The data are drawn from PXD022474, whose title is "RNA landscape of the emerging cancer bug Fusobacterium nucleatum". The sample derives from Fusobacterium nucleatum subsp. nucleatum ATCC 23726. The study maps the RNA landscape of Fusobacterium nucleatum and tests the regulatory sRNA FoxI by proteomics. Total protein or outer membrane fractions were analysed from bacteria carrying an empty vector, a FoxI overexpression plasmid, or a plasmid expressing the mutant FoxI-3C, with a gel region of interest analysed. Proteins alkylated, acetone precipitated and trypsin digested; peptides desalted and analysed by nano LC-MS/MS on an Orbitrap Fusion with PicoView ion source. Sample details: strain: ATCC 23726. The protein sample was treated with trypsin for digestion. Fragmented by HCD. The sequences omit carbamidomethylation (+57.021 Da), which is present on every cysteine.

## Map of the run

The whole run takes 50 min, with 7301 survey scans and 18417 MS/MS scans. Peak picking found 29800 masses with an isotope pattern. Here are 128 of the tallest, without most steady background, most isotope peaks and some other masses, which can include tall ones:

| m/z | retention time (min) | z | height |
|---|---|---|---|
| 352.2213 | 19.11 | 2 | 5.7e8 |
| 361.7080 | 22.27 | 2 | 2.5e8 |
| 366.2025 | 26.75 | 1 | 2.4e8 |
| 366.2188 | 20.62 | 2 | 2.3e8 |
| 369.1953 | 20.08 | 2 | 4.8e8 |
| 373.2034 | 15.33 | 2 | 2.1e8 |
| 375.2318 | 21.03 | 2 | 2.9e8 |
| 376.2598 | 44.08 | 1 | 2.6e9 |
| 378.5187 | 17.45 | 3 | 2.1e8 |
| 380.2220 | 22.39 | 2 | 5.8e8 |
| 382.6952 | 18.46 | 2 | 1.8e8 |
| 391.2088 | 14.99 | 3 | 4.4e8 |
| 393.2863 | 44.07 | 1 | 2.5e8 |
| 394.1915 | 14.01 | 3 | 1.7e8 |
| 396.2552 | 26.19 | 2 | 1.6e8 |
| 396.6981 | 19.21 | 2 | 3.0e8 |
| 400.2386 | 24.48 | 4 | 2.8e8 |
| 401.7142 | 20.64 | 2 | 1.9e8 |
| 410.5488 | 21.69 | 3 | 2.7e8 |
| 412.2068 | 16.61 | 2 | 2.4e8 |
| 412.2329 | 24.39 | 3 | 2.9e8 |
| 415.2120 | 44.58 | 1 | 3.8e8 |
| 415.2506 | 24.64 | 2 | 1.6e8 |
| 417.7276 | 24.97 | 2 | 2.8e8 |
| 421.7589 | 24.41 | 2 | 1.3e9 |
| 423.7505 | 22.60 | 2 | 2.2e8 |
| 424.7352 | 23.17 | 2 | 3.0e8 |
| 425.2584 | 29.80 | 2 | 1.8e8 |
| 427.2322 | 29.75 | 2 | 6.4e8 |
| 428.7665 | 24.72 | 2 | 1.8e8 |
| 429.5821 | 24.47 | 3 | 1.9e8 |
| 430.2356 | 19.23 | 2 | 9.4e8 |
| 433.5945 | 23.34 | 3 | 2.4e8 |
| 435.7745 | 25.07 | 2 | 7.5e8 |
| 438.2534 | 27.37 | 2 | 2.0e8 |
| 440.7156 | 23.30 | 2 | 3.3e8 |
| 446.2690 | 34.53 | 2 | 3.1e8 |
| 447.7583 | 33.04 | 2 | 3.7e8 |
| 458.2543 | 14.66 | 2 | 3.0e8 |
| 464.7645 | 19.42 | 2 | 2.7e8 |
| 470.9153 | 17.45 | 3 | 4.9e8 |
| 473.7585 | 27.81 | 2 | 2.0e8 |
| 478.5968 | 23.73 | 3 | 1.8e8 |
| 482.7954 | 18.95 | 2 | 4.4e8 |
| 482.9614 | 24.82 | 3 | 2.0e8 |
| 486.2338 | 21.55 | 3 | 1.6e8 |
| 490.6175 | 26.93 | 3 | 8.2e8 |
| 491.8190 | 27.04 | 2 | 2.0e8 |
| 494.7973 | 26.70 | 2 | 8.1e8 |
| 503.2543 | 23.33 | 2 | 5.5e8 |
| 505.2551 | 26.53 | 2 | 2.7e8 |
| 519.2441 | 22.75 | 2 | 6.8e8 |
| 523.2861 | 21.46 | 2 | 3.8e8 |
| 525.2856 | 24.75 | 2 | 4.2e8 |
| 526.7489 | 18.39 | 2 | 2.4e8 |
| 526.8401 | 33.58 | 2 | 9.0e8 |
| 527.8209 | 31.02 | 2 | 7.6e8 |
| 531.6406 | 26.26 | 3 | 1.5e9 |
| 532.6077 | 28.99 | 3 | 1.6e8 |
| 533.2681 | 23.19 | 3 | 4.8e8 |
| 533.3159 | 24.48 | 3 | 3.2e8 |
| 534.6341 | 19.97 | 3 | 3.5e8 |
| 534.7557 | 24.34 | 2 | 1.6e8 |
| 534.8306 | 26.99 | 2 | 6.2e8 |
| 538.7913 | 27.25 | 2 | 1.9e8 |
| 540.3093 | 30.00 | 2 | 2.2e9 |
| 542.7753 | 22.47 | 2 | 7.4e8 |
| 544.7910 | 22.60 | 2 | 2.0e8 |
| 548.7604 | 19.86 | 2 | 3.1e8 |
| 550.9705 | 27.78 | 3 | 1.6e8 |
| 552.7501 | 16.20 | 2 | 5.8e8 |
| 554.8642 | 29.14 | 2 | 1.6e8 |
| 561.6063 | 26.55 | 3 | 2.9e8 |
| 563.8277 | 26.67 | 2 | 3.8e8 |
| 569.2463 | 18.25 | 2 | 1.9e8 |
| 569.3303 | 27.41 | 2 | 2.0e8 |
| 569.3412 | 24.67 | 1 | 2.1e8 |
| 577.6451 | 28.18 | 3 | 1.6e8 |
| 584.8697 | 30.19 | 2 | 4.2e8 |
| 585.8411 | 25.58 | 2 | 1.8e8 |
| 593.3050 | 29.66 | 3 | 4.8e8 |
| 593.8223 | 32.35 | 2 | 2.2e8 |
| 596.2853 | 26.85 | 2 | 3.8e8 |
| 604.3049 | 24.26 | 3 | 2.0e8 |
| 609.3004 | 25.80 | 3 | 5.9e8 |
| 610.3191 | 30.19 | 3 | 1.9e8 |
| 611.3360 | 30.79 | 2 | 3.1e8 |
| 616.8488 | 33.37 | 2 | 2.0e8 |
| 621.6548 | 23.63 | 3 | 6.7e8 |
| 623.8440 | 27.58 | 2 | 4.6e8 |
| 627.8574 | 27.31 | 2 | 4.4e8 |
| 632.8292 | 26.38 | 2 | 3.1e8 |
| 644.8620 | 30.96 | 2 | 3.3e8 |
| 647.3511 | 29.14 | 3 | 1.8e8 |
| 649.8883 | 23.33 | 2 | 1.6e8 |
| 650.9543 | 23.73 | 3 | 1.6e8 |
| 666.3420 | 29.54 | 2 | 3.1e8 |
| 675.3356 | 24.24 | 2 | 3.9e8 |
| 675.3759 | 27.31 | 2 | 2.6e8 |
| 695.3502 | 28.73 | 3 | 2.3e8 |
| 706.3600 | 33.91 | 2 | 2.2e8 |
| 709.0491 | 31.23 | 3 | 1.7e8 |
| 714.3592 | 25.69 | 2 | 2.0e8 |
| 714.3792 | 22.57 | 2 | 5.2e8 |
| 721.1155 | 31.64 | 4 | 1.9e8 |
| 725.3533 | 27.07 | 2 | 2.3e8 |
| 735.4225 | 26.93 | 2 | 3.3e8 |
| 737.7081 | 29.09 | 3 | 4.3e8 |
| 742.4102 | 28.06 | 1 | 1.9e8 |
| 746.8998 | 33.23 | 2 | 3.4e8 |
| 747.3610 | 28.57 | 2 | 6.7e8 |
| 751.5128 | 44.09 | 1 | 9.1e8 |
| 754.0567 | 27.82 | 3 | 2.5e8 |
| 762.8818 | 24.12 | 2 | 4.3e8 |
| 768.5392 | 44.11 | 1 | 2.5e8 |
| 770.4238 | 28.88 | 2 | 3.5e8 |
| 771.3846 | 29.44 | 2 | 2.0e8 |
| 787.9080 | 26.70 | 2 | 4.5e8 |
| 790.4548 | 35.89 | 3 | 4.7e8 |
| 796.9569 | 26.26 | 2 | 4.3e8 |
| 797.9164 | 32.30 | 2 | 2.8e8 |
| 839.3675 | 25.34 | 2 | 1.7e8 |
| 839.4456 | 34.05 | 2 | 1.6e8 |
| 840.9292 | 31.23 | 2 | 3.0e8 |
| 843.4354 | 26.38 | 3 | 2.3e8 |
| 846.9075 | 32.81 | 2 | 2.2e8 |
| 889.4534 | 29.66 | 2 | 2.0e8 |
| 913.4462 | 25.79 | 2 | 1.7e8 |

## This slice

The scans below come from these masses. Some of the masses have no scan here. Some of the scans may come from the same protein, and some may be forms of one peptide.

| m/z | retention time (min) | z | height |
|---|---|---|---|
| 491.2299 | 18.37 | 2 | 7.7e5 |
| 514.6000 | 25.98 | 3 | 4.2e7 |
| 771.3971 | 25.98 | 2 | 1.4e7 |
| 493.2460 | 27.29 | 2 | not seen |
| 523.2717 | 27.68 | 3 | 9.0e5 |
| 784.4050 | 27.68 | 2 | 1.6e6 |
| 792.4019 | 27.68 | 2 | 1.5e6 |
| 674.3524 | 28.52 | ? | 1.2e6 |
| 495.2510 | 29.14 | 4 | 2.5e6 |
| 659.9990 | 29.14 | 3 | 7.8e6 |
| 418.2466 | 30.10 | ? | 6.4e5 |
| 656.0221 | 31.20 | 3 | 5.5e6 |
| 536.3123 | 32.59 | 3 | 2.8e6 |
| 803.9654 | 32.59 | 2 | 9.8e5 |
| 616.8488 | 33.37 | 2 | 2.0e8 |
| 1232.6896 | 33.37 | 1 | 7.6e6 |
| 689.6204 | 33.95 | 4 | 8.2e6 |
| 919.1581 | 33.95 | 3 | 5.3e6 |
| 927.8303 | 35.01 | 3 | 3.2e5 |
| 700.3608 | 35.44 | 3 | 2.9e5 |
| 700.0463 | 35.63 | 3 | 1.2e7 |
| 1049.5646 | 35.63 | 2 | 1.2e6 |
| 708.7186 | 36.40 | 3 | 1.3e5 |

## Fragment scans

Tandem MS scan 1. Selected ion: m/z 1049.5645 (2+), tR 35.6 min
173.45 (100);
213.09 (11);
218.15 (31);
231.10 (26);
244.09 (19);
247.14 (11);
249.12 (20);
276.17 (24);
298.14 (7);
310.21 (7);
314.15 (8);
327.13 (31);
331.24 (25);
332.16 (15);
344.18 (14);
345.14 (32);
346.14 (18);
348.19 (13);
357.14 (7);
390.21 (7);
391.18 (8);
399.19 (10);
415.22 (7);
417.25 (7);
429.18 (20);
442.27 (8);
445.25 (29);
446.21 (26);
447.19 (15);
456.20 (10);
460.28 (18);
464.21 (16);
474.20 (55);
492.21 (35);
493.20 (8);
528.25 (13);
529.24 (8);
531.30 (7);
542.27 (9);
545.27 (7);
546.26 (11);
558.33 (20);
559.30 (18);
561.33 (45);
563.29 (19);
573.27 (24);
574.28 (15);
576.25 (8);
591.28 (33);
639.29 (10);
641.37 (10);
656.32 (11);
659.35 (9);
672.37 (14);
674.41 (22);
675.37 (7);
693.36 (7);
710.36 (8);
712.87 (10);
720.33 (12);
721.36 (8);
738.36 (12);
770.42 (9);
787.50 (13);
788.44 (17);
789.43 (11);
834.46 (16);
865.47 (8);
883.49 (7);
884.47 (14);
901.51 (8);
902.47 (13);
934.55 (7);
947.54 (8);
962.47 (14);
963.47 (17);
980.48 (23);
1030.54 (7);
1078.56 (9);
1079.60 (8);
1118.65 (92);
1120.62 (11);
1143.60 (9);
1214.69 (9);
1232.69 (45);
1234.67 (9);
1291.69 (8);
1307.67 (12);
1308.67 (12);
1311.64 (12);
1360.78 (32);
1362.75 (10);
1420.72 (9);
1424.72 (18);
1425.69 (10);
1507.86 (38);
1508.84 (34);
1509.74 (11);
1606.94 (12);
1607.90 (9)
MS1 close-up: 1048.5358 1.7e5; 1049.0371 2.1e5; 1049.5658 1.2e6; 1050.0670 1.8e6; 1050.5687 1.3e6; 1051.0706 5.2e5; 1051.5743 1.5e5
Explained peaks: 218.15 y2 +AK, 331.24 y3 +L, 460.28 y4 +E, 561.33 y5 +T, 674.41 y6 +I, 787.50 y7 +L, 934.55 y8 +F, 1118.65 y10 +PS, 1232.69 y11 +N, 1360.78 y12 +K, 1507.86 y13 +F, 1606.94 y14 +V, 244.09 b3 +GGE, 345.14 b4 +T, 492.21 b5 +F, 591.28 b6 +V, 980.48 b9 +FKN, 1311.64 b12 +PSF, 656.32 b12++, 1424.72 b13 +L, 712.87 b13++, 884.47 b16++ +ITE, 442.27 y4-H2O, 1214.69 y11-H2O, 672.37 y12-NH3++, 327.13 b4-H2O, 474.20 b5-H2O, 573.27 b6-H2O, 720.33 b7-H2O, 962.47 b9-H2O, 963.47 b9-NH3, 574.28 b11-NH3++, 464.21 a5, 563.29 a6, 213.09 internal ET-H2O, 231.10 internal ET, 247.14 internal FV, 249.12 internal TF, 276.17 internal FK, 314.15 internal PSF-H2O, 332.16 internal PSF, 344.18 internal ITE, 348.19 internal TFV, 390.21 internal FKN, 415.22 internal TELA, 445.25 internal PSFL, 558.33 internal PSFLI
Peptide call: GGETFVFKNPSFLITELAK
P(correct): 0.99
Protein: UDP-N-acetylglucosamine 4,6-dehydratase (pseB, D5RFG3)

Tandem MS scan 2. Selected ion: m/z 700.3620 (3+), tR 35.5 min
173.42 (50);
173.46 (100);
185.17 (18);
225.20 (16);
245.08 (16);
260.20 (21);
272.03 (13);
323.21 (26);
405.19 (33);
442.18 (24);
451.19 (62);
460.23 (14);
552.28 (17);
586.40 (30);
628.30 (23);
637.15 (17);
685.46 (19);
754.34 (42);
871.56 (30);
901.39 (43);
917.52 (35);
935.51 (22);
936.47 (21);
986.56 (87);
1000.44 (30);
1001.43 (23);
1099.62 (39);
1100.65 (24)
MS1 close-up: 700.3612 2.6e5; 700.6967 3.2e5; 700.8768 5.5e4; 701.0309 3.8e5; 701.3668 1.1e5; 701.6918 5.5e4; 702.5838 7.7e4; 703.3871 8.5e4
Explained peaks: 260.20 y2 +LK, 586.40 y5 +NLV, 685.46 y6 +V, 986.56 y9 +DDA, 1099.62 y10 +L, 754.34 b5, 451.19 b6++ +M(+15.99), 1000.44 b7 +V, 442.18 b6-H2O++
Peptide call: MTRFW(+31.99)M(+15.99)VLDDAVNLVLK
P(correct): 0.20
Runners-up: M(+31.99)TRFWM(+15.99)VLDDAVNLVLK (0.15); something unlisted (0.65)
The peaks do not settle the modification site.
Protein: UDP-N-acetylglucosamine 4,6-dehydratase (pseB, D5RFG3), if the peptide is right

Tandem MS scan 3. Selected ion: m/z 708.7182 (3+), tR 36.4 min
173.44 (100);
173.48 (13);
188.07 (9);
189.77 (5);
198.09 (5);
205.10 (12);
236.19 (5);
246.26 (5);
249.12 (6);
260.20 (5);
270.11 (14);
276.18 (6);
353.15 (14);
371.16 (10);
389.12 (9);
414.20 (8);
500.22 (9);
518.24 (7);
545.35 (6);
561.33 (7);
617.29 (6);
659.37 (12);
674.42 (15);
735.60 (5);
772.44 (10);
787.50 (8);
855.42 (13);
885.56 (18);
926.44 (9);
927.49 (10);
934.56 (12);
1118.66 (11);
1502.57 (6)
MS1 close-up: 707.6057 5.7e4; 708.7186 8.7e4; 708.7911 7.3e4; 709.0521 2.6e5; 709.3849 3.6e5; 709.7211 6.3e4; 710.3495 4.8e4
Explained peaks: 561.33 y5, 674.42 y6 +I, 787.50 y7 +L, 934.56 y8 +F, 1118.66 y10 +PS, 270.11 b3 +(+26.02)-GGE, 371.16 b4 +T, 518.24 b5 +F, 617.29 b6 +V, 353.15 b4-H2O, 500.22 b5-H2O
Peptide call: (+26.02)-GGETFVFKNPSFLITELAK
P(correct): 0.40
Runners-up: something unlisted (0.60)
Protein: UDP-N-acetylglucosamine 4,6-dehydratase (pseB, D5RFG3), if the peptide is right

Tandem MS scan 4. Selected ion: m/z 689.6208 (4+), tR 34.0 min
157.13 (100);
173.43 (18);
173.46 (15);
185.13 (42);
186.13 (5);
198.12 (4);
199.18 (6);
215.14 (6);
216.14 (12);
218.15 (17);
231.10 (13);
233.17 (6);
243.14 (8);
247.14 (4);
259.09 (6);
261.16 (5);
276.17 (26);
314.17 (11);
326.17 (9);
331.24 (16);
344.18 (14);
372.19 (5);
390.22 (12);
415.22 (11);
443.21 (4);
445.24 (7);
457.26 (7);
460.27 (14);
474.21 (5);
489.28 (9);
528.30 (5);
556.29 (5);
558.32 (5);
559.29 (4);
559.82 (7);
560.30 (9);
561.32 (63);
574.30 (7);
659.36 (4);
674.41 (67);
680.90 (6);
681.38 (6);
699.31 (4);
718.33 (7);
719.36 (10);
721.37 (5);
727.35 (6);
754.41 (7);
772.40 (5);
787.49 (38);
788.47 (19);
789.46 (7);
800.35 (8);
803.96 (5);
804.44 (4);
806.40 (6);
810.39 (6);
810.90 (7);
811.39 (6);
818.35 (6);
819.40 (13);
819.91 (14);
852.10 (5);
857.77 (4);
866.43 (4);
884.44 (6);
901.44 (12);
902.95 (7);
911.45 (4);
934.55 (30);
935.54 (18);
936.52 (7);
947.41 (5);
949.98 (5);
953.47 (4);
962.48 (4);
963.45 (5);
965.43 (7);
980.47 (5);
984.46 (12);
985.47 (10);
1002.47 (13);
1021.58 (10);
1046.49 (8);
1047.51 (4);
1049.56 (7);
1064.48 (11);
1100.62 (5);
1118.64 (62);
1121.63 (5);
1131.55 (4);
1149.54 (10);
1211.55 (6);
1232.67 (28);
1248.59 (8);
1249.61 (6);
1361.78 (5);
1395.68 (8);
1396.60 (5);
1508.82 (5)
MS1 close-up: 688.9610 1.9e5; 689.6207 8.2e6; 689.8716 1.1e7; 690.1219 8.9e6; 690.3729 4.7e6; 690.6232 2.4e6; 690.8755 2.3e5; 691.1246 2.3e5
Compared with scan 1, this peptide measures about 657.34 Da heavier. The peaks in common include that scan's y3, y4, y5, y6, y7, y8, y10 and y11. Shifted by that mass: scan 1's b3 to 901.44 (b9 here), b4 to 1002.47 (b10 here), b5 to 1149.54 (b11 here).
Explained peaks: 218.15 y2 +AK, 331.24 y3 +L, 460.27 y4 +E, 561.32 y5 +T, 674.41 y6 +I, 787.49 y7 +L, 934.55 y8 +F, 1021.58 y9 +S, 1118.64 y10 +P, 559.82 y10++, 1232.67 y11 +N, 680.90 y12++ +K, 803.96 y14++ +VF, 1049.56 y19++, 857.77 y23+++, 185.13 b2 +AL, 314.17 b3 +E, 443.21 b4 +E, 901.44 b9, 1002.47 b10 +T, 1149.54 b11 +F, 1248.59 b12 +V, 1395.68 b13 +F, 819.40 b15++ +KN, 911.45 b17++ +PS, 1100.62 y10-H2O, 984.46 b10-H2O, 1131.55 b11-H2O, 810.90 b15-NH3++, 902.95 b17-NH3++, 157.13 a2, 415.22 a4, 198.12 internal SK-H2O, 216.14 internal SK, 231.10 internal ET, 233.17 internal FL-CO, 247.14 internal FV, 259.09 internal EE, 261.16 internal FL, 276.17 internal FK, 326.17 internal ITE-H2O, 344.18 internal ITE, 372.19 internal KGGE, 390.22 internal FKN, 445.24 internal PSFL, 457.26 internal LITE, 489.28 internal VFKN, 558.32 internal PSFLI
Peptide call: ALEESKGGETFVFKNPSFLITELAK
P(correct): 0.99
Protein: UDP-N-acetylglucosamine 4,6-dehydratase (pseB, D5RFG3)

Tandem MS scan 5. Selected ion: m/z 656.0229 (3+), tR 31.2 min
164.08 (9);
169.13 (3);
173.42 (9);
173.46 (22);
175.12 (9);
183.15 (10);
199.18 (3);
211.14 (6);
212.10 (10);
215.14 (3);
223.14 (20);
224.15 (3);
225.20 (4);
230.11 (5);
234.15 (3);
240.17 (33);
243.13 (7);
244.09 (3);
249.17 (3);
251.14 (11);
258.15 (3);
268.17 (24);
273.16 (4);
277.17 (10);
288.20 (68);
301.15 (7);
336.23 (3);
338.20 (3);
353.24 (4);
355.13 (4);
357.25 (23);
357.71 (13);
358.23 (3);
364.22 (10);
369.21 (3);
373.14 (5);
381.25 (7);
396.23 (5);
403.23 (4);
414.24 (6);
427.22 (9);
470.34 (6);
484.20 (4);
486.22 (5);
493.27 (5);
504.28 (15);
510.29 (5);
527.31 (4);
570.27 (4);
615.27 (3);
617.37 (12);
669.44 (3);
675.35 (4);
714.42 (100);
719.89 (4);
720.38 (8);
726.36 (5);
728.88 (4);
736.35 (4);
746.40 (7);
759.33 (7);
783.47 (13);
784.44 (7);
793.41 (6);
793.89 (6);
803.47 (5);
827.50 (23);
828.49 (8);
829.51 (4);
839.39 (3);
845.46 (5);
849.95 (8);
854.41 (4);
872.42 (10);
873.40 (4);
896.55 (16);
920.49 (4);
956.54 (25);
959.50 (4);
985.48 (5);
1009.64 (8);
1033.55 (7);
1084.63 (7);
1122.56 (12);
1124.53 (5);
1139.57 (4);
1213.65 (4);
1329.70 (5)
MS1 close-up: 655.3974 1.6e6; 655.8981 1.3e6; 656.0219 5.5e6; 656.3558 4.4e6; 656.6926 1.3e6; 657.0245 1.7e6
Explained peaks: 175.12 y1 +R, 288.20 y2 +L, 403.23 y3 +D, 504.28 y4 +T, 617.37 y5 +I, 714.42 y6 +P, 357.71 y6++, 827.50 y7 +L, 956.54 y8 +E, 1084.63 y9 +K, 728.88 y12++ +QDE, 793.41 y13++ +E, 849.95 y14++ +L, 268.17 b2 +(+26.02)-QL, 381.25 b3 +L, 510.29 b4 +E, 1139.57 b9, 570.27 b9++, 675.35 b11++ +LP, 719.89 y12-H2O++, 720.38 y12-NH3++, 251.14 b2-NH3, 364.22 b3-NH3, 493.27 b4-NH3, 736.35 b6-NH3, 240.17 a2, 183.15 internal LP-CO, 211.14 internal LP, 215.14 internal IT, 243.13 internal LE, 486.22 internal LEQD
Peptide call: (+26.02)-QLLEQDEKELPITDLR
P(correct): 0.80
Runners-up: something unlisted (0.20)
Protein: UDP-N-acetylglucosamine 4,6-dehydratase (pseB, D5RFG3), if the peptide is right

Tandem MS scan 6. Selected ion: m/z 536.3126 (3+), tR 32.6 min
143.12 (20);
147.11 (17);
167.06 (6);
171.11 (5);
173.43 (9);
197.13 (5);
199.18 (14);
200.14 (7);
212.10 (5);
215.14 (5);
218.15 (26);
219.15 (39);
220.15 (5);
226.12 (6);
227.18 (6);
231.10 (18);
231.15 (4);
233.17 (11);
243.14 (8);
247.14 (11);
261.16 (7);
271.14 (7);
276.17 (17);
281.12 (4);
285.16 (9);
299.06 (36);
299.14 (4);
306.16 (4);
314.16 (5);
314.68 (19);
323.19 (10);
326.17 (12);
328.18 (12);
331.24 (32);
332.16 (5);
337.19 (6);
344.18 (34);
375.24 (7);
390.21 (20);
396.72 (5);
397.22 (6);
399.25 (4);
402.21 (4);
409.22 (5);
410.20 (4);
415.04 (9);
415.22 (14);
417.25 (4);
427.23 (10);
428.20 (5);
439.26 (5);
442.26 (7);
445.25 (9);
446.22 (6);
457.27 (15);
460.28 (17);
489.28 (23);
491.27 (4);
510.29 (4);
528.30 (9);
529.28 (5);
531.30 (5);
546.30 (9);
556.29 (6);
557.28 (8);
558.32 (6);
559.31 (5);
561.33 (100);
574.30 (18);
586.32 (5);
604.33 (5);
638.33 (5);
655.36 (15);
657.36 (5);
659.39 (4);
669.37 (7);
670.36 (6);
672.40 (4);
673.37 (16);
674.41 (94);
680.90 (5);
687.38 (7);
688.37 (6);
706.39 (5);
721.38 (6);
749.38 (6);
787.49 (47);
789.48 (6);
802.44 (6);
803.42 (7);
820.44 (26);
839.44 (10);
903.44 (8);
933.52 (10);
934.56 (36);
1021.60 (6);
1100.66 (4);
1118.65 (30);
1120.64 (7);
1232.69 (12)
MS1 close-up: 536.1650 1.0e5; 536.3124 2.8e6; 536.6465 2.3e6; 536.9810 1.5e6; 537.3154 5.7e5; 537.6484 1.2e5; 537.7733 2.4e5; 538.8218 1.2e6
Relative to scan 1, this peptide measures about 491.20 Da lighter. Recurring here: that scan's y3, y4, y5, y6, y7, y8, y10 and y11. Shifted by that mass: scan 1's b9 to 489.28 (b4 here), b12 to 820.44 (b7 here), b13 to 933.52 (b8 here).
Explained peaks: 147.11 y1 +K, 218.15 y2 +A, 331.24 y3 +L, 460.28 y4 +E, 561.33 y5 +T, 674.41 y6 +I, 787.49 y7 +L, 934.56 y8 +F, 1021.60 y9 +S, 1118.65 y10 +P, 1232.69 y11 +N, 680.90 y12++ +K, 247.14 b2 +VF, 375.24 b3 +K, 489.28 b4 +N, 673.37 b6 +PS, 337.19 b6++, 820.44 b7 +F, 933.52 b8 +L, 200.14 y2-H2O, 442.26 y4-H2O, 285.16 b5-NH3++, 655.36 b6-H2O, 328.18 b6-H2O++, 802.44 b7-H2O, 803.42 b7-NH3, 402.21 b7-NH3++, 219.15 a2, 197.13 internal IT-H2O, 199.18 internal LI-CO, 212.10 internal NP, 215.14 internal IT, 227.18 internal LI, 231.10 internal TE, 233.17 internal FL-CO, 261.16 internal FL, 276.17 internal FK, 281.12 internal NPS-H2O, 299.14 internal NPS, 326.17 internal ITE-H2O, 344.18 internal ITE, 390.21 internal FKN, 415.22 internal TELA, 427.23 internal KNPS, 445.25 internal PSFL, 457.27 internal LITE, 220.15 a2 iso1
Peptide call: VFKNPSFLITELAK
P(correct): 0.99
Protein: UDP-N-acetylglucosamine 4,6-dehydratase (pseB, D5RFG3)

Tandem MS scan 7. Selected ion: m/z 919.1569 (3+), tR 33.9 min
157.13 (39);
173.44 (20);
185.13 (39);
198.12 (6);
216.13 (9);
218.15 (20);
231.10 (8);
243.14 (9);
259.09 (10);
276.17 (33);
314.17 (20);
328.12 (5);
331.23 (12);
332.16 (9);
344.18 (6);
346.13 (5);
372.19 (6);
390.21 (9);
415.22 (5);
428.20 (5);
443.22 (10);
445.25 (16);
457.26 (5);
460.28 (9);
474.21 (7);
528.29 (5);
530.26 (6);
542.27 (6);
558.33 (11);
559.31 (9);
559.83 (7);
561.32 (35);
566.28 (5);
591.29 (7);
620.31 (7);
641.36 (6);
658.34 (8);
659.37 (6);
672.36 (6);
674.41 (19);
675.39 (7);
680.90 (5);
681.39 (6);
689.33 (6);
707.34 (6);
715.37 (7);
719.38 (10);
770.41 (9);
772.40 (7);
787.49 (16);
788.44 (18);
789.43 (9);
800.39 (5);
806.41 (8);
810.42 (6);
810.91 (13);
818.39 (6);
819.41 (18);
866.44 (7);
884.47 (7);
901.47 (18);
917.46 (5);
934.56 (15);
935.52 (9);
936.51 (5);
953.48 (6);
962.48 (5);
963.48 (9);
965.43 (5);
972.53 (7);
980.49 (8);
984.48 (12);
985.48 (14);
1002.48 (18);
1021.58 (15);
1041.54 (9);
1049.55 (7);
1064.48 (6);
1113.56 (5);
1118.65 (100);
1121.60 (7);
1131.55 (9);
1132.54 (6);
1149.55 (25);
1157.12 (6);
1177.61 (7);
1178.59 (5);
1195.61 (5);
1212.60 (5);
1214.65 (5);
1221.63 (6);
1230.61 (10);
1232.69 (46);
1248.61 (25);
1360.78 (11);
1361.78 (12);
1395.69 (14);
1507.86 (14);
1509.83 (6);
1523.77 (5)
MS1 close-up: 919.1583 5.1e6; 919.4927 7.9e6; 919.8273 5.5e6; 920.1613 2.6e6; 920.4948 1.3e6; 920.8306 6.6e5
The same neutral mass as scan 4, in a different charge state and at about the same time. Shared peaks include scan 4's y7, y8, y9, y10, y10++, y11, y12++ and y19++.
Explained peaks: 218.15 y2 +AK, 331.23 y3 +L, 460.28 y4 +E, 561.32 y5 +T, 674.41 y6 +I, 787.49 y7 +L, 934.56 y8 +F, 1021.58 y9 +S, 1118.65 y10 +P, 559.83 y10++, 1232.69 y11 +N, 1360.78 y12 +K, 680.90 y12++, 1507.86 y13 +F, 1049.55 y19++, 1157.12 y21++ +SK, 1221.63 y22++ +E, 185.13 b2 +AL, 314.17 b3 +E, 443.22 b4 +E, 658.34 b6 +SK, 715.37 b7 +G, 772.40 b8 +G, 1002.48 b10 +ET, 1149.55 b11 +F, 1248.61 b12 +V, 1395.69 b13 +F, 1523.77 b14 +K, 819.41 b15++ +N, 1041.54 b19++, 984.48 b10-H2O, 1131.55 b11-H2O, 566.28 b11-H2O++, 1230.61 b12-H2O, 689.33 b13-H2O++, 810.42 b15-H2O++, 810.91 b15-NH3++, 157.13 a2, 415.22 a4, 198.12 internal SK-H2O, 216.13 internal SK, 231.10 internal ET, 259.09 internal EE, 276.17 internal FK, 328.12 internal EES-H2O, 332.16 internal PSF, 344.18 internal ITE, 346.13 internal EES, 372.19 internal KGGE, 390.21 internal FKN, 445.25 internal PSFL, 558.33 internal PSFLI, 985.48 b10-H2O iso1, 1361.78 y12 iso1
Peptide call: ALEESKGGETFVFKNPSFLITELAK
P(correct): 0.99
Protein: UDP-N-acetylglucosamine 4,6-dehydratase (pseB, D5RFG3)

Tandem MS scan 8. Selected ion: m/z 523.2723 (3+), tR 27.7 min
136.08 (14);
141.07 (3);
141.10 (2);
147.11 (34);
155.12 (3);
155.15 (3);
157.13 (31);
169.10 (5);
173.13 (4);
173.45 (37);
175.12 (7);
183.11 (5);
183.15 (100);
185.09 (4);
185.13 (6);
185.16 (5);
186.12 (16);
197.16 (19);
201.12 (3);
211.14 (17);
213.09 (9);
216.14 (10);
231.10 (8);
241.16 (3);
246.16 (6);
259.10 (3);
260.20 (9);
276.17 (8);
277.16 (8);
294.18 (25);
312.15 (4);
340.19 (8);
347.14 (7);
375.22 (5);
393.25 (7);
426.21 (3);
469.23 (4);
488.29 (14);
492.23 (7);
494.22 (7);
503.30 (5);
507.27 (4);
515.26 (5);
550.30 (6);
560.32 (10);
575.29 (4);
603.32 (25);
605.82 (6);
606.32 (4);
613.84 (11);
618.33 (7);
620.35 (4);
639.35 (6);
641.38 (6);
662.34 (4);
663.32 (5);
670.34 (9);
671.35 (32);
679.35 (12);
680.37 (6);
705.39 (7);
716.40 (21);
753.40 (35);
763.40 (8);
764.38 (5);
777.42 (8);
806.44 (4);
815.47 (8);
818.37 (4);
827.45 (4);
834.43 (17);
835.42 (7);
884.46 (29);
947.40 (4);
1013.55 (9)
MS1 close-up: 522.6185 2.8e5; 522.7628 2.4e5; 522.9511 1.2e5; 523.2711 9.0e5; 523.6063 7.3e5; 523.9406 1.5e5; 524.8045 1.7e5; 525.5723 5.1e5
Explained peaks: 147.11 y1 +K, 294.18 y2 +F, 393.25 y3 +V, 884.46 y8, 550.30 y10++ +SK, 211.14 b2 +(+26.02)-AL, 340.19 b3 +E, 469.23 b4 +E, 276.17 y2-H2O, 277.16 y2-NH3, 670.34 y12-H2O++, 183.15 a2
Peptide call: (+26.02)-ALEESKGGETFVFK
P(correct): 0.85
Runners-up: something unlisted (0.15)
Protein: UDP-N-acetylglucosamine 4,6-dehydratase (pseB, D5RFG3)

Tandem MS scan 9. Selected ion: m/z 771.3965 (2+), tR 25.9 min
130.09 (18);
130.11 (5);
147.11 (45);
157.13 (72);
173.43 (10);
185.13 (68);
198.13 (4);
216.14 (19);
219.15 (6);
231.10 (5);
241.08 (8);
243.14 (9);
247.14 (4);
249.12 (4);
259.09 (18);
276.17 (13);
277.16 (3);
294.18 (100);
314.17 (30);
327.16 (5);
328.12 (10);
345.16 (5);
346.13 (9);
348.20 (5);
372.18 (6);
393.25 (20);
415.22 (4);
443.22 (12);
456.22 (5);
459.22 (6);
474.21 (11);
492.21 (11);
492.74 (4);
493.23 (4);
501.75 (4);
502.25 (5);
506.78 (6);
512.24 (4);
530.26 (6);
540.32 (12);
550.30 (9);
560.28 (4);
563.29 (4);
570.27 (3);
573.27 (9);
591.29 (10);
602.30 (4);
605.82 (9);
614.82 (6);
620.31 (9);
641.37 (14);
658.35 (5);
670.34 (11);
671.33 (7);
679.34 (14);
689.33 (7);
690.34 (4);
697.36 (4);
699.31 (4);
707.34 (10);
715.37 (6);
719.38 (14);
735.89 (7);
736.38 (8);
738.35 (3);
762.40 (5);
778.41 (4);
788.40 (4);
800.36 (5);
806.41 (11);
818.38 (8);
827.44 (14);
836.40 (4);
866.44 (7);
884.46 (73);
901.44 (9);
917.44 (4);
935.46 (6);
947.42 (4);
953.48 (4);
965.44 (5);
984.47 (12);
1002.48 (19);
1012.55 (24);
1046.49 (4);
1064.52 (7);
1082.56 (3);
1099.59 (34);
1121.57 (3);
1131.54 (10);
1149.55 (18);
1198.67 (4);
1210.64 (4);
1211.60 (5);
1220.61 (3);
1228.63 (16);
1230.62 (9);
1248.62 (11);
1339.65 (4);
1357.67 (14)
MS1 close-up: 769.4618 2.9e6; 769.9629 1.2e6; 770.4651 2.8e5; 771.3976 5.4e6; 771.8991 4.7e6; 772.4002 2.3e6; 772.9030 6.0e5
Against scan 8, this peptide measures about 26.02 Da lighter. The peaks in common include scan 8's y1, y2, y3, y8 and y10++. Moved by the same mass: scan 8's b2 to 185.13, b3 to 314.17, b4 to 443.22.
Explained peaks: 147.11 y1 +K, 294.18 y2 +F, 393.25 y3 +V, 540.32 y4 +F, 641.37 y5 +T, 827.44 y7 +GE, 884.46 y8 +G, 1012.55 y9 +K, 506.78 y9++, 1099.59 y10 +S, 550.30 y10++, 1228.63 y11 +E, 614.82 y11++, 1357.67 y12 +E, 679.34 y12++, 735.89 y13++ +L, 185.13 b2 +AL, 314.17 b3 +E, 443.22 b4 +E, 530.26 b5 +S, 658.35 b6 +K, 715.37 b7 +G, 901.44 b9 +GE, 1002.48 b10 +T, 501.75 b10++, 1149.55 b11 +F, 1248.62 b12 +V, 130.09 y1-NH3, 276.17 y2-H2O, 866.44 y8-H2O, 1082.56 y10-NH3, 1211.60 y11-NH3, 605.82 y11-H2O++, 1339.65 y12-H2O, 670.34 y12-H2O++, 512.24 b5-H2O, 697.36 b7-H2O, 984.47 b10-H2O, 492.74 b10-H2O++, 493.23 b10-NH3++, 1131.54 b11-H2O, 1230.62 b12-H2O, 157.13 a2, 415.22 a4, 762.40 precursor-H2O++, 198.13 internal SK-H2O, 216.14 internal SK, 219.15 internal FV-CO, 231.10 internal ET, 241.08 internal EE-H2O, 243.14 internal LE, 247.14 internal FV, 249.12 internal TF, 259.09 internal EE, 328.12 internal EES-H2O, 346.13 internal EES, 348.20 internal TFV, 372.18 internal LEE
Peptide call: ALEESKGGETFVFK
P(correct): 0.99
Protein: UDP-N-acetylglucosamine 4,6-dehydratase (pseB, D5RFG3)

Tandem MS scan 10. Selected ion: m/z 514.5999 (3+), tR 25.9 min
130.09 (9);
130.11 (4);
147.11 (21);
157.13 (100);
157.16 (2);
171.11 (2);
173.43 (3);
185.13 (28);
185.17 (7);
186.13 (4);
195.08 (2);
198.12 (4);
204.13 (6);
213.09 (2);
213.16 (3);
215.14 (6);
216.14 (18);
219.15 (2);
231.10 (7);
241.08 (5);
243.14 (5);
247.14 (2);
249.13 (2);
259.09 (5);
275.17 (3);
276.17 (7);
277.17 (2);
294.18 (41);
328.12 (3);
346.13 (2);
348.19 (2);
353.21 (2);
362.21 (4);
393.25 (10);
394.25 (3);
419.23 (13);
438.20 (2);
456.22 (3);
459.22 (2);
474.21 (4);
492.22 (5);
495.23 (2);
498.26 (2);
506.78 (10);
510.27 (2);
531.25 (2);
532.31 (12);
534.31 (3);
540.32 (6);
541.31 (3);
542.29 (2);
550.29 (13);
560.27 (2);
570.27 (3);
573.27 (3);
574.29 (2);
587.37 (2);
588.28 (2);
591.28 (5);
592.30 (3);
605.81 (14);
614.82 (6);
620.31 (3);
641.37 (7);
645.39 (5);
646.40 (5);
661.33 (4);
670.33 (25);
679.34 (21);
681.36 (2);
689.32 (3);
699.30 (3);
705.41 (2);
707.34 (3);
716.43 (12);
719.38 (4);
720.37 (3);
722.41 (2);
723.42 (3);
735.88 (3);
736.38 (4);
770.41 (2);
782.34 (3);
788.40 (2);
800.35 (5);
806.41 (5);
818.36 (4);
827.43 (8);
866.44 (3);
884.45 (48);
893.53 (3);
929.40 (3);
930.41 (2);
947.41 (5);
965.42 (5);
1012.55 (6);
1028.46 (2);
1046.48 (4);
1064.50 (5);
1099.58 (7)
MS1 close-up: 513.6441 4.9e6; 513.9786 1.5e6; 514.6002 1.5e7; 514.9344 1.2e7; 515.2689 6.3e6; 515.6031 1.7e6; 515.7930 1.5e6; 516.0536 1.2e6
The same neutral mass as scan 9, at another charge and at about the same time. Recurring here: scan 9's y8, y9, y9++, y10, y10++, y11++, y12++ and y13++.
Explained peaks: 147.11 y1 +K, 294.18 y2 +F, 393.25 y3 +V, 540.32 y4 +F, 641.37 y5 +T, 770.41 y6 +E, 827.43 y7 +G, 884.45 y8 +G, 1012.55 y9 +K, 506.78 y9++, 1099.58 y10 +S, 550.29 y10++, 614.82 y11++ +E, 679.34 y12++ +E, 735.88 y13++ +L, 185.13 b2 +AL, 130.09 y1-NH3, 276.17 y2-H2O, 866.44 y8-H2O, 498.26 y9-NH3++, 605.81 y11-H2O++, 670.33 y12-H2O++, 157.13 a2, 198.12 internal SK-H2O, 213.09 internal ET-H2O, 215.14 internal LE-CO, 216.14 internal SK, 219.15 internal FV-CO, 231.10 internal ET, 241.08 internal EE-H2O, 243.14 internal LE, 247.14 internal FV, 249.13 internal TF, 259.09 internal EE, 348.19 internal TFV, 736.38 y13++ iso1
Peptide call: ALEESKGGETFVFK
P(correct): 0.99
Protein: UDP-N-acetylglucosamine 4,6-dehydratase (pseB, D5RFG3)

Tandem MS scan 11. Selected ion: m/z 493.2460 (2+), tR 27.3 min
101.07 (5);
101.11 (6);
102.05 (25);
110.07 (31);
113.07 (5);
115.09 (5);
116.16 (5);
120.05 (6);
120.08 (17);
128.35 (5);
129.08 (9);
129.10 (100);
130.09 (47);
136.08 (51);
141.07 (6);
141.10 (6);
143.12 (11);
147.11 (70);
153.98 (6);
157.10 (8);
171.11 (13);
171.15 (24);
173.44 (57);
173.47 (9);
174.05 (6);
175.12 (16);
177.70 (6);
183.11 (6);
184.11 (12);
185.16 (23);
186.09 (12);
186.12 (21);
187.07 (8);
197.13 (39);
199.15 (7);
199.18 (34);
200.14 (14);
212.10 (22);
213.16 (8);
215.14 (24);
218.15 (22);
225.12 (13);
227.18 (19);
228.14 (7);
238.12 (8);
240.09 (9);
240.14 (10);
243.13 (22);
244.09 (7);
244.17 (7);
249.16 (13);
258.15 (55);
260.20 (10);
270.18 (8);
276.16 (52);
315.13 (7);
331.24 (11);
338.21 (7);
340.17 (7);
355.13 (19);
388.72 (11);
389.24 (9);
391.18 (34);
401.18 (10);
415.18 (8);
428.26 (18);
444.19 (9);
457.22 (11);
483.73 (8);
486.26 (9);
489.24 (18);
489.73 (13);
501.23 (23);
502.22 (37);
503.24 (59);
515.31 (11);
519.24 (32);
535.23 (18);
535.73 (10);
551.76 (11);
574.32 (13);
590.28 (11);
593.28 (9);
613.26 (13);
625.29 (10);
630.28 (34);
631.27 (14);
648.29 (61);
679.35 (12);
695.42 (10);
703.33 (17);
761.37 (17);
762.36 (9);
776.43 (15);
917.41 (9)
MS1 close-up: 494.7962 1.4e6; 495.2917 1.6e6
Explained peaks: 147.11 y1 +K, 276.16 y2 +E, 391.18 y3 +D, 519.24 y4 +Q, 648.29 y5 +E, 761.37 y6 +L, 225.12 b2 +(-17.03)-QL, 338.21 b3 +L, 129.10 y1-H2O, 130.09 y1-NH3, 258.15 y2-H2O, 501.23 y4-H2O, 502.22 y4-NH3, 630.28 y5-H2O, 197.13 a2, 101.07 immonium Q, 101.11 immonium K, 102.05 immonium E
Peptide call: (-17.03)-QLLEQDEK
P(correct): 0.99
Protein: UDP-N-acetylglucosamine 4,6-dehydratase (pseB, D5RFG3)

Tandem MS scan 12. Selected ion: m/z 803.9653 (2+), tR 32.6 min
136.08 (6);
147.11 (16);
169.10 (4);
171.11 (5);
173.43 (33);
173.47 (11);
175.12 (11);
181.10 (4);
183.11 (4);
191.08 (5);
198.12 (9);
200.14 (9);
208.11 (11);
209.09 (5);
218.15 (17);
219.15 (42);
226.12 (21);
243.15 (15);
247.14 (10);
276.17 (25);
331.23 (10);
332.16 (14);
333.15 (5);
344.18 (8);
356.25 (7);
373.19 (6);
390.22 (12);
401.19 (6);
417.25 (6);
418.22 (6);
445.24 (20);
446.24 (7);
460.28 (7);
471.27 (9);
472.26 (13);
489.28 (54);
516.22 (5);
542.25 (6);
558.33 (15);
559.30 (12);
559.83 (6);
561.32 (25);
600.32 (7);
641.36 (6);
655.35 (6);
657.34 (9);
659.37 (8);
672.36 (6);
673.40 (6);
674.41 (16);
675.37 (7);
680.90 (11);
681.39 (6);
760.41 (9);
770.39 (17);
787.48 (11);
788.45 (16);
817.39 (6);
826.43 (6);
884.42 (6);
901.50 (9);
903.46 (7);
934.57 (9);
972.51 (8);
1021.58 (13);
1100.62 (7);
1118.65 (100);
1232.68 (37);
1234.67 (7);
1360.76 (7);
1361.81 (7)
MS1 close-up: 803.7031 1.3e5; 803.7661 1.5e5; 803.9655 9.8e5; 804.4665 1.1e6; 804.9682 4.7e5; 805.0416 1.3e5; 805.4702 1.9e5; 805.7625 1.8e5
Same neutral mass as scan 6, at another charge and at about the same time. The peaks in common include that scan's y4, y5, y6, y7, y8, y10, y11 and y12++.
Explained peaks: 147.11 y1 +K, 218.15 y2 +A, 331.23 y3 +L, 460.28 y4 +E, 561.32 y5 +T, 674.41 y6 +I, 787.48 y7 +L, 934.57 y8 +F, 1021.58 y9 +S, 1118.65 y10 +P, 559.83 y10++, 1232.68 y11 +N, 1360.76 y12 +K, 680.90 y12++, 247.14 b2 +VF, 489.28 b4 +KN, 200.14 y2-H2O, 1100.62 y10-H2O, 471.27 b4-H2O, 472.26 b4-NH3, 655.35 b6-H2O, 219.15 a2, 243.15 internal KN, 276.17 internal FK, 332.16 internal PSF, 344.18 internal ITE, 390.22 internal FKN, 445.24 internal PSFL, 558.33 internal PSFLI
Peptide call: VFKNPSFLITELAK
P(correct): 0.99
Protein: UDP-N-acetylglucosamine 4,6-dehydratase (pseB, D5RFG3)

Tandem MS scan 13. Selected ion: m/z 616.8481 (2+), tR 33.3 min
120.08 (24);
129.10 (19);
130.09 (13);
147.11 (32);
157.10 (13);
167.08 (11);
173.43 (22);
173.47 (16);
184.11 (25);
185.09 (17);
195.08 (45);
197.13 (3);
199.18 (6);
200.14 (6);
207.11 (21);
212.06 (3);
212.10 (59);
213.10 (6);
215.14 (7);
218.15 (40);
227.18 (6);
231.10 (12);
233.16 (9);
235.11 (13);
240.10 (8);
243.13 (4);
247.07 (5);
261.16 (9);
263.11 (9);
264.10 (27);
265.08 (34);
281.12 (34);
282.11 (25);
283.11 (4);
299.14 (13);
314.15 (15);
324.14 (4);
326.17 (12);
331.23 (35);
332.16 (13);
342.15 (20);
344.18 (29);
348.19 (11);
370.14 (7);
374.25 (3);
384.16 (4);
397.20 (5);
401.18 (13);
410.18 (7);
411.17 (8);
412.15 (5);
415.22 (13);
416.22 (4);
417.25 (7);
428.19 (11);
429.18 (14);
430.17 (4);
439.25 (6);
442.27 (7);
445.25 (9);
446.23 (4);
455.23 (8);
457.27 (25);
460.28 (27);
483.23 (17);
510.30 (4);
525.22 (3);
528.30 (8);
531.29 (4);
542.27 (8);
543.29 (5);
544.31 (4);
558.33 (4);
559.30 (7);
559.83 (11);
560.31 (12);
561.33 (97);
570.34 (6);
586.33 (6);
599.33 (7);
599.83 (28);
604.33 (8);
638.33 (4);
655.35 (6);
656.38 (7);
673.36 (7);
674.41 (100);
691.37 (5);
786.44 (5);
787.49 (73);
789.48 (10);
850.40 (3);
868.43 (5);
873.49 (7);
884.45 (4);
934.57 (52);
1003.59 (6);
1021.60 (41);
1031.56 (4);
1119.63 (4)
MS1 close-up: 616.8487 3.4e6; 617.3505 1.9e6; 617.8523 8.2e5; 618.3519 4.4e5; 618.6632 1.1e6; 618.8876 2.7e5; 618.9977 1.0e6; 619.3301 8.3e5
Against scan 6, the neutral mass is about 374.23 Da lighter. The peaks in common include that scan's y2, y3, y4, y5, y6, y7, y8 and y9. Moved by the same mass: scan 6's b6 to 299.14 (b3 here).
Explained peaks: 147.11 y1 +K, 218.15 y2 +A, 331.23 y3 +L, 460.28 y4 +E, 561.33 y5 +T, 674.41 y6 +I, 787.49 y7 +L, 934.57 y8 +F, 1021.60 y9 +S, 559.83 y10++ +P, 212.10 b2 +NP, 299.14 b3 +S, 129.10 y1-H2O, 130.09 y1-NH3, 200.14 y2-H2O, 442.27 y4-H2O, 1003.59 y9-H2O, 195.08 b2-NH3, 281.12 b3-H2O, 282.11 b3-NH3, 428.19 b4-H2O, 429.18 b4-NH3, 542.27 b5-NH3, 655.35 b6-NH3, 884.45 b8-H2O, 184.11 a2, 157.10 internal PS-CO, 167.08 internal PS-H2O, 185.09 internal PS, 199.18 internal LI-CO, 207.11 internal SF-CO, 215.14 internal IT, 227.18 internal LI, 231.10 internal TE, 233.16 internal FL-CO, 235.11 internal SF, 243.13 internal EL, 261.16 internal FL, 314.15 internal PSF-H2O, 326.17 internal ITE-H2O, 332.16 internal PSF, 344.18 internal ITE, 348.19 internal SFL, 415.22 internal TELA, 445.25 internal PSFL, 457.27 internal LITE, 558.33 internal PSFLI, 120.08 immonium F
Peptide call: NPSFLITELAK
P(correct): 0.99
Protein: UDP-N-acetylglucosamine 4,6-dehydratase (pseB, D5RFG3)

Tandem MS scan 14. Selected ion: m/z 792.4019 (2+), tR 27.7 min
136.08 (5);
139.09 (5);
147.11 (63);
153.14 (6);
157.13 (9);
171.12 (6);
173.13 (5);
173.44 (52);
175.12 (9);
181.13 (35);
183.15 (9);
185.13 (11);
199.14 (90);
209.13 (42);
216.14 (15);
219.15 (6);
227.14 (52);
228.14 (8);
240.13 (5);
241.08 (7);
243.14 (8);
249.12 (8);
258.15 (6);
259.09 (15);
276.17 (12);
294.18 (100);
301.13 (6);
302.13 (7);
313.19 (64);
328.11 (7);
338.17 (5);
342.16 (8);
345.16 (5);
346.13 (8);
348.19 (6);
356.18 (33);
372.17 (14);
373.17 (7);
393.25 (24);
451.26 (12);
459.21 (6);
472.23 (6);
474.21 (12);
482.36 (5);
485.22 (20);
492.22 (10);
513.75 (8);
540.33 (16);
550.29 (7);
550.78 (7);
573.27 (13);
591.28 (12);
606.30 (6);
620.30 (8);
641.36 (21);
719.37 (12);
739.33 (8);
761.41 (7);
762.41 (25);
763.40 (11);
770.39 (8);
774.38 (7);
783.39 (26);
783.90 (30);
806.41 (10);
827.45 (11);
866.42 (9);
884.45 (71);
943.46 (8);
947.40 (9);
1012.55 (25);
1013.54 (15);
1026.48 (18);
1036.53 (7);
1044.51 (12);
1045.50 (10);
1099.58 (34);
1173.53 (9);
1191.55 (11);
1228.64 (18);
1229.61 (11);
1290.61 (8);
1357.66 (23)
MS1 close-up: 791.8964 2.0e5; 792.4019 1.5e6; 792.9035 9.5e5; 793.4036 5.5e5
Against scan 9, the neutral mass is about 42.01 Da heavier. The peaks in common include that scan's y4, y5, y8, y9, y10, y10++, y11 and y12. Moved by the same mass: that scan's b2 to 227.14, b3 to 356.18, b4 to 485.22, b11 to 1191.55, b12 to 1290.61.
Explained peaks: 147.11 y1 +K, 294.18 y2 +F, 393.25 y3 +V, 540.33 y4 +F, 641.36 y5 +T, 884.45 y8 +GGE, 1012.55 y9 +K, 1099.58 y10 +S, 550.29 y10++, 1228.64 y11 +E, 1357.66 y12 +E, 227.14 b2 +(+42.01)-AL, 356.18 b3 +E, 485.22 b4 +E, 472.23 b9++, 1191.55 b11 +TF, 1290.61 b12 +V, 276.17 y2-H2O, 606.30 y11-NH3++, 209.13 b2-H2O, 338.17 b3-H2O, 1026.48 b10-H2O, 513.75 b10-H2O++, 1173.53 b11-H2O, 199.14 a2, 783.39 precursor-H2O++, 783.90 precursor-NH3++, 216.14 internal SK, 241.08 internal EE-H2O, 243.14 internal LE, 259.09 internal EE, 328.11 internal EES-H2O, 346.13 internal EES, 372.17 internal LEE, 459.21 internal LEES
Peptide call: (+42.01)-ALEESKGGETFVFK
P(correct): 0.80
Runners-up: something unlisted (0.20)
Protein: UDP-N-acetylglucosamine 4,6-dehydratase (pseB, D5RFG3), if the peptide is right

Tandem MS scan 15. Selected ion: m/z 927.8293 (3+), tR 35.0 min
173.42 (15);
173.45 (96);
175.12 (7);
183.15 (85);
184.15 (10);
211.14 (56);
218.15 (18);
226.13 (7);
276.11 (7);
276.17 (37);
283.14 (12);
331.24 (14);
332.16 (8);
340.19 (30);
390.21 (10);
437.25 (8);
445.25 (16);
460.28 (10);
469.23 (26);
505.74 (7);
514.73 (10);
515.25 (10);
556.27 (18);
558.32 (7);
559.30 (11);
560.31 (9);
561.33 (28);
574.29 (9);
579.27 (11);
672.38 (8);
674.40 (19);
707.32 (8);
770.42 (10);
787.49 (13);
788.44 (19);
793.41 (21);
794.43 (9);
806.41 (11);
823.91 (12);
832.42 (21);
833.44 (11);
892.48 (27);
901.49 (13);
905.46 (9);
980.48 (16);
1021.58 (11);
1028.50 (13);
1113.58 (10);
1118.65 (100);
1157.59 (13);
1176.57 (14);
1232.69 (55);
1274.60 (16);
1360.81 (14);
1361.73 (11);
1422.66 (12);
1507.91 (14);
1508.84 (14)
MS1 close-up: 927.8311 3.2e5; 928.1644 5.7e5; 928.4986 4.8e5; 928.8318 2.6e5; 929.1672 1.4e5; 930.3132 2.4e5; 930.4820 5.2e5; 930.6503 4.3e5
Against scan 4, the neutral mass is about 26.01 Da heavier. Shared peaks include scan 4's y3, y4, y5, y6, y7, y9, y10 and y11. Shifted by that mass: that scan's b2 to 211.14, b3 to 340.19, b4 to 469.23, b10 to 1028.50, b12 to 1274.60.
Explained peaks: 218.15 y2 +AK, 331.24 y3 +L, 460.28 y4 +E, 561.33 y5 +T, 674.40 y6 +I, 787.49 y7 +L, 1021.58 y9 +SF, 1118.65 y10 +P, 1232.69 y11 +N, 1360.81 y12 +K, 211.14 b2 +(+26.02)-AL, 340.19 b3 +E, 469.23 b4 +E, 556.27 b5 +S, 1028.50 b10, 1274.60 b12 +FV, 832.42 b15++ +FKN, 672.38 y12-NH3++, 505.74 b10-H2O++, 579.27 b11-H2O++, 823.91 b15-NH3++, 183.15 a2, 276.17 internal FK, 390.21 internal FKN, 184.15 a2 iso1
Peptide call: (+26.02)-ALEESKGGETFVFKNPSFLITELAK
P(correct): 0.90
Protein: UDP-N-acetylglucosamine 4,6-dehydratase (pseB, D5RFG3)

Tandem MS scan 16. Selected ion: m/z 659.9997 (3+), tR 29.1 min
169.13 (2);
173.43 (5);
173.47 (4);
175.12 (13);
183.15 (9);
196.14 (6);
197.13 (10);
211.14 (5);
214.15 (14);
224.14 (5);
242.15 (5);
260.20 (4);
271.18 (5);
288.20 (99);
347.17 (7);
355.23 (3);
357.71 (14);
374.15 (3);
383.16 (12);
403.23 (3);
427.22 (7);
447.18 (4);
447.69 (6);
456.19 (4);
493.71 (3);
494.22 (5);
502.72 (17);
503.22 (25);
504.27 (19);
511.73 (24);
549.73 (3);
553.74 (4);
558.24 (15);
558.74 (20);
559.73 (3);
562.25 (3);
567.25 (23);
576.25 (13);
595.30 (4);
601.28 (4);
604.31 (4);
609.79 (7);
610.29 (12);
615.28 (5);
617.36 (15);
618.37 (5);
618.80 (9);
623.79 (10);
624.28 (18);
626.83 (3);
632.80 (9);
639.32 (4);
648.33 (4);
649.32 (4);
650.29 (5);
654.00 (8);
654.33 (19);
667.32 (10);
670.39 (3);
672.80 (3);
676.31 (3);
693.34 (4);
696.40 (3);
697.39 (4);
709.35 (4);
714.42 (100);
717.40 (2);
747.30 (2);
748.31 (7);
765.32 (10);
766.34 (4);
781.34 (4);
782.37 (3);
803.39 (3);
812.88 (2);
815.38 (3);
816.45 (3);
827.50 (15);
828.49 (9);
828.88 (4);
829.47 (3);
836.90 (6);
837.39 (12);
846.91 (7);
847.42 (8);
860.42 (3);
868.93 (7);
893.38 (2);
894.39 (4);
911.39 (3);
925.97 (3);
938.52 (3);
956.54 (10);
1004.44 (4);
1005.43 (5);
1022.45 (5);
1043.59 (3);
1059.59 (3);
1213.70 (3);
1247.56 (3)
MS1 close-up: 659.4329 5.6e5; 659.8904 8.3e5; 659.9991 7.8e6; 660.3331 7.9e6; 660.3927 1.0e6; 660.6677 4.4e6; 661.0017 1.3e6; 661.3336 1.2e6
Explained peaks: 175.12 y1 +R, 288.20 y2 +L, 403.23 y3 +D, 504.27 y4 +T, 617.36 y5 +I, 714.42 y6 +P, 357.71 y6++, 827.50 y7 +L, 956.54 y8 +E, 1213.70 y10 +EK, 868.93 y14++, 242.15 b2 +QL, 355.23 b3 +L, 650.29 b5 +E(+37.95)Q, 765.32 b6 +D, 1022.45 b8 +EK, 511.73 b8++, 576.25 b9++ +E, 632.80 b10++ +L, 271.18 y2-NH3, 696.40 y6-H2O, 697.39 y6-NH3, 938.52 y8-H2O, 860.42 y14-NH3++, 224.14 b2-H2O, 747.30 b6-H2O, 1004.44 b8-H2O, 1005.43 b8-NH3, 502.72 b8-H2O++, 503.22 b8-NH3++, 567.25 b9-H2O++, 1247.56 b10-NH3, 623.79 b10-H2O++, 624.28 b10-NH3++, 672.80 b11-NH3++, 836.90 b14-H2O++, 837.39 b14-NH3++, 214.15 a2, 654.00 precursor-H2O+++, 654.33 precursor-NH3+++, 183.15 internal LP-CO, 211.14 internal LP, 427.22 internal PITD
Peptide call: QLLEQDEKELPITDLR, carrying a calcium ion in place of two protons (+37.947 Da) at an undetermined site
P(correct): 0.90
Protein: UDP-N-acetylglucosamine 4,6-dehydratase (pseB, D5RFG3)

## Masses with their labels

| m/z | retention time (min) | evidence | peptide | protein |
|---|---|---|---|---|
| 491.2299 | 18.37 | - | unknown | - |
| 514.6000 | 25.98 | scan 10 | ALEESKGGETFVFK | pseB |
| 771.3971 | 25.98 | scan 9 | ALEESKGGETFVFK | pseB |
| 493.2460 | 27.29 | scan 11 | (-17.03)-QLLEQDEK | pseB |
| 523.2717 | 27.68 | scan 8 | (+26.02)-ALEESKGGETFVFK | pseB |
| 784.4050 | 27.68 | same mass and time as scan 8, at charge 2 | (+26.02)-ALEESKGGETFVFK | pseB |
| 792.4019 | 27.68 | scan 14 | (+42.01)-ALEESKGGETFVFK (uncertain) | pseB, if the peptide is right |
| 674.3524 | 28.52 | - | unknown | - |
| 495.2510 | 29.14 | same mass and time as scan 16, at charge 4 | QLLEQDEKELPITDLR and a calcium ion in place of two protons (+37.947 Da), position not fixed by the fragments | pseB |
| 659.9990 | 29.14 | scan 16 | QLLEQDEKELPITDLR + a calcium ion in place of two protons (+37.947 Da) (site open) | pseB |
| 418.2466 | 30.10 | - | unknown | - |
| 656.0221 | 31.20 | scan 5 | (+26.02)-QLLEQDEKELPITDLR (uncertain) | pseB, if the peptide is right |
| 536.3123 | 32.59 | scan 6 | VFKNPSFLITELAK | pseB |
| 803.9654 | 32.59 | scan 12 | VFKNPSFLITELAK | pseB |
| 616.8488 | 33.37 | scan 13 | NPSFLITELAK | pseB |
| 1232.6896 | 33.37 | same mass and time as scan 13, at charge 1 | NPSFLITELAK | pseB |
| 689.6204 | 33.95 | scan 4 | ALEESKGGETFVFKNPSFLITELAK | pseB |
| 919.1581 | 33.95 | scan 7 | ALEESKGGETFVFKNPSFLITELAK | pseB |
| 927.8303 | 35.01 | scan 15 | (+26.02)-ALEESKGGETFVFKNPSFLITELAK | pseB |
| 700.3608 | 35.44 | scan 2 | MTRFW(+31.99)M(+15.99)VLDDAVNLVLK (only a guess) | pseB, if the peptide is right |
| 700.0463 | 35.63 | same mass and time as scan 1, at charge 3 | GGETFVFKNPSFLITELAK | pseB |
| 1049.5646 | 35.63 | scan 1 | GGETFVFKNPSFLITELAK | pseB |
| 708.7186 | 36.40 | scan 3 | (+26.02)-GGETFVFKNPSFLITELAK (only a guess) | pseB, if the peptide is right |

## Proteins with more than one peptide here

- Scans 1, 4, 6, 7, 8, 9, 10, 11, 12, 13, 15 and 16: 7 peptides of UDP-N-acetylglucosamine 4,6-dehydratase (pseB, D5RFG3). These scans cover residues 188-203 and 221-245 of its 336 residues. Scans 2, 3, 5 and 14 may belong here too.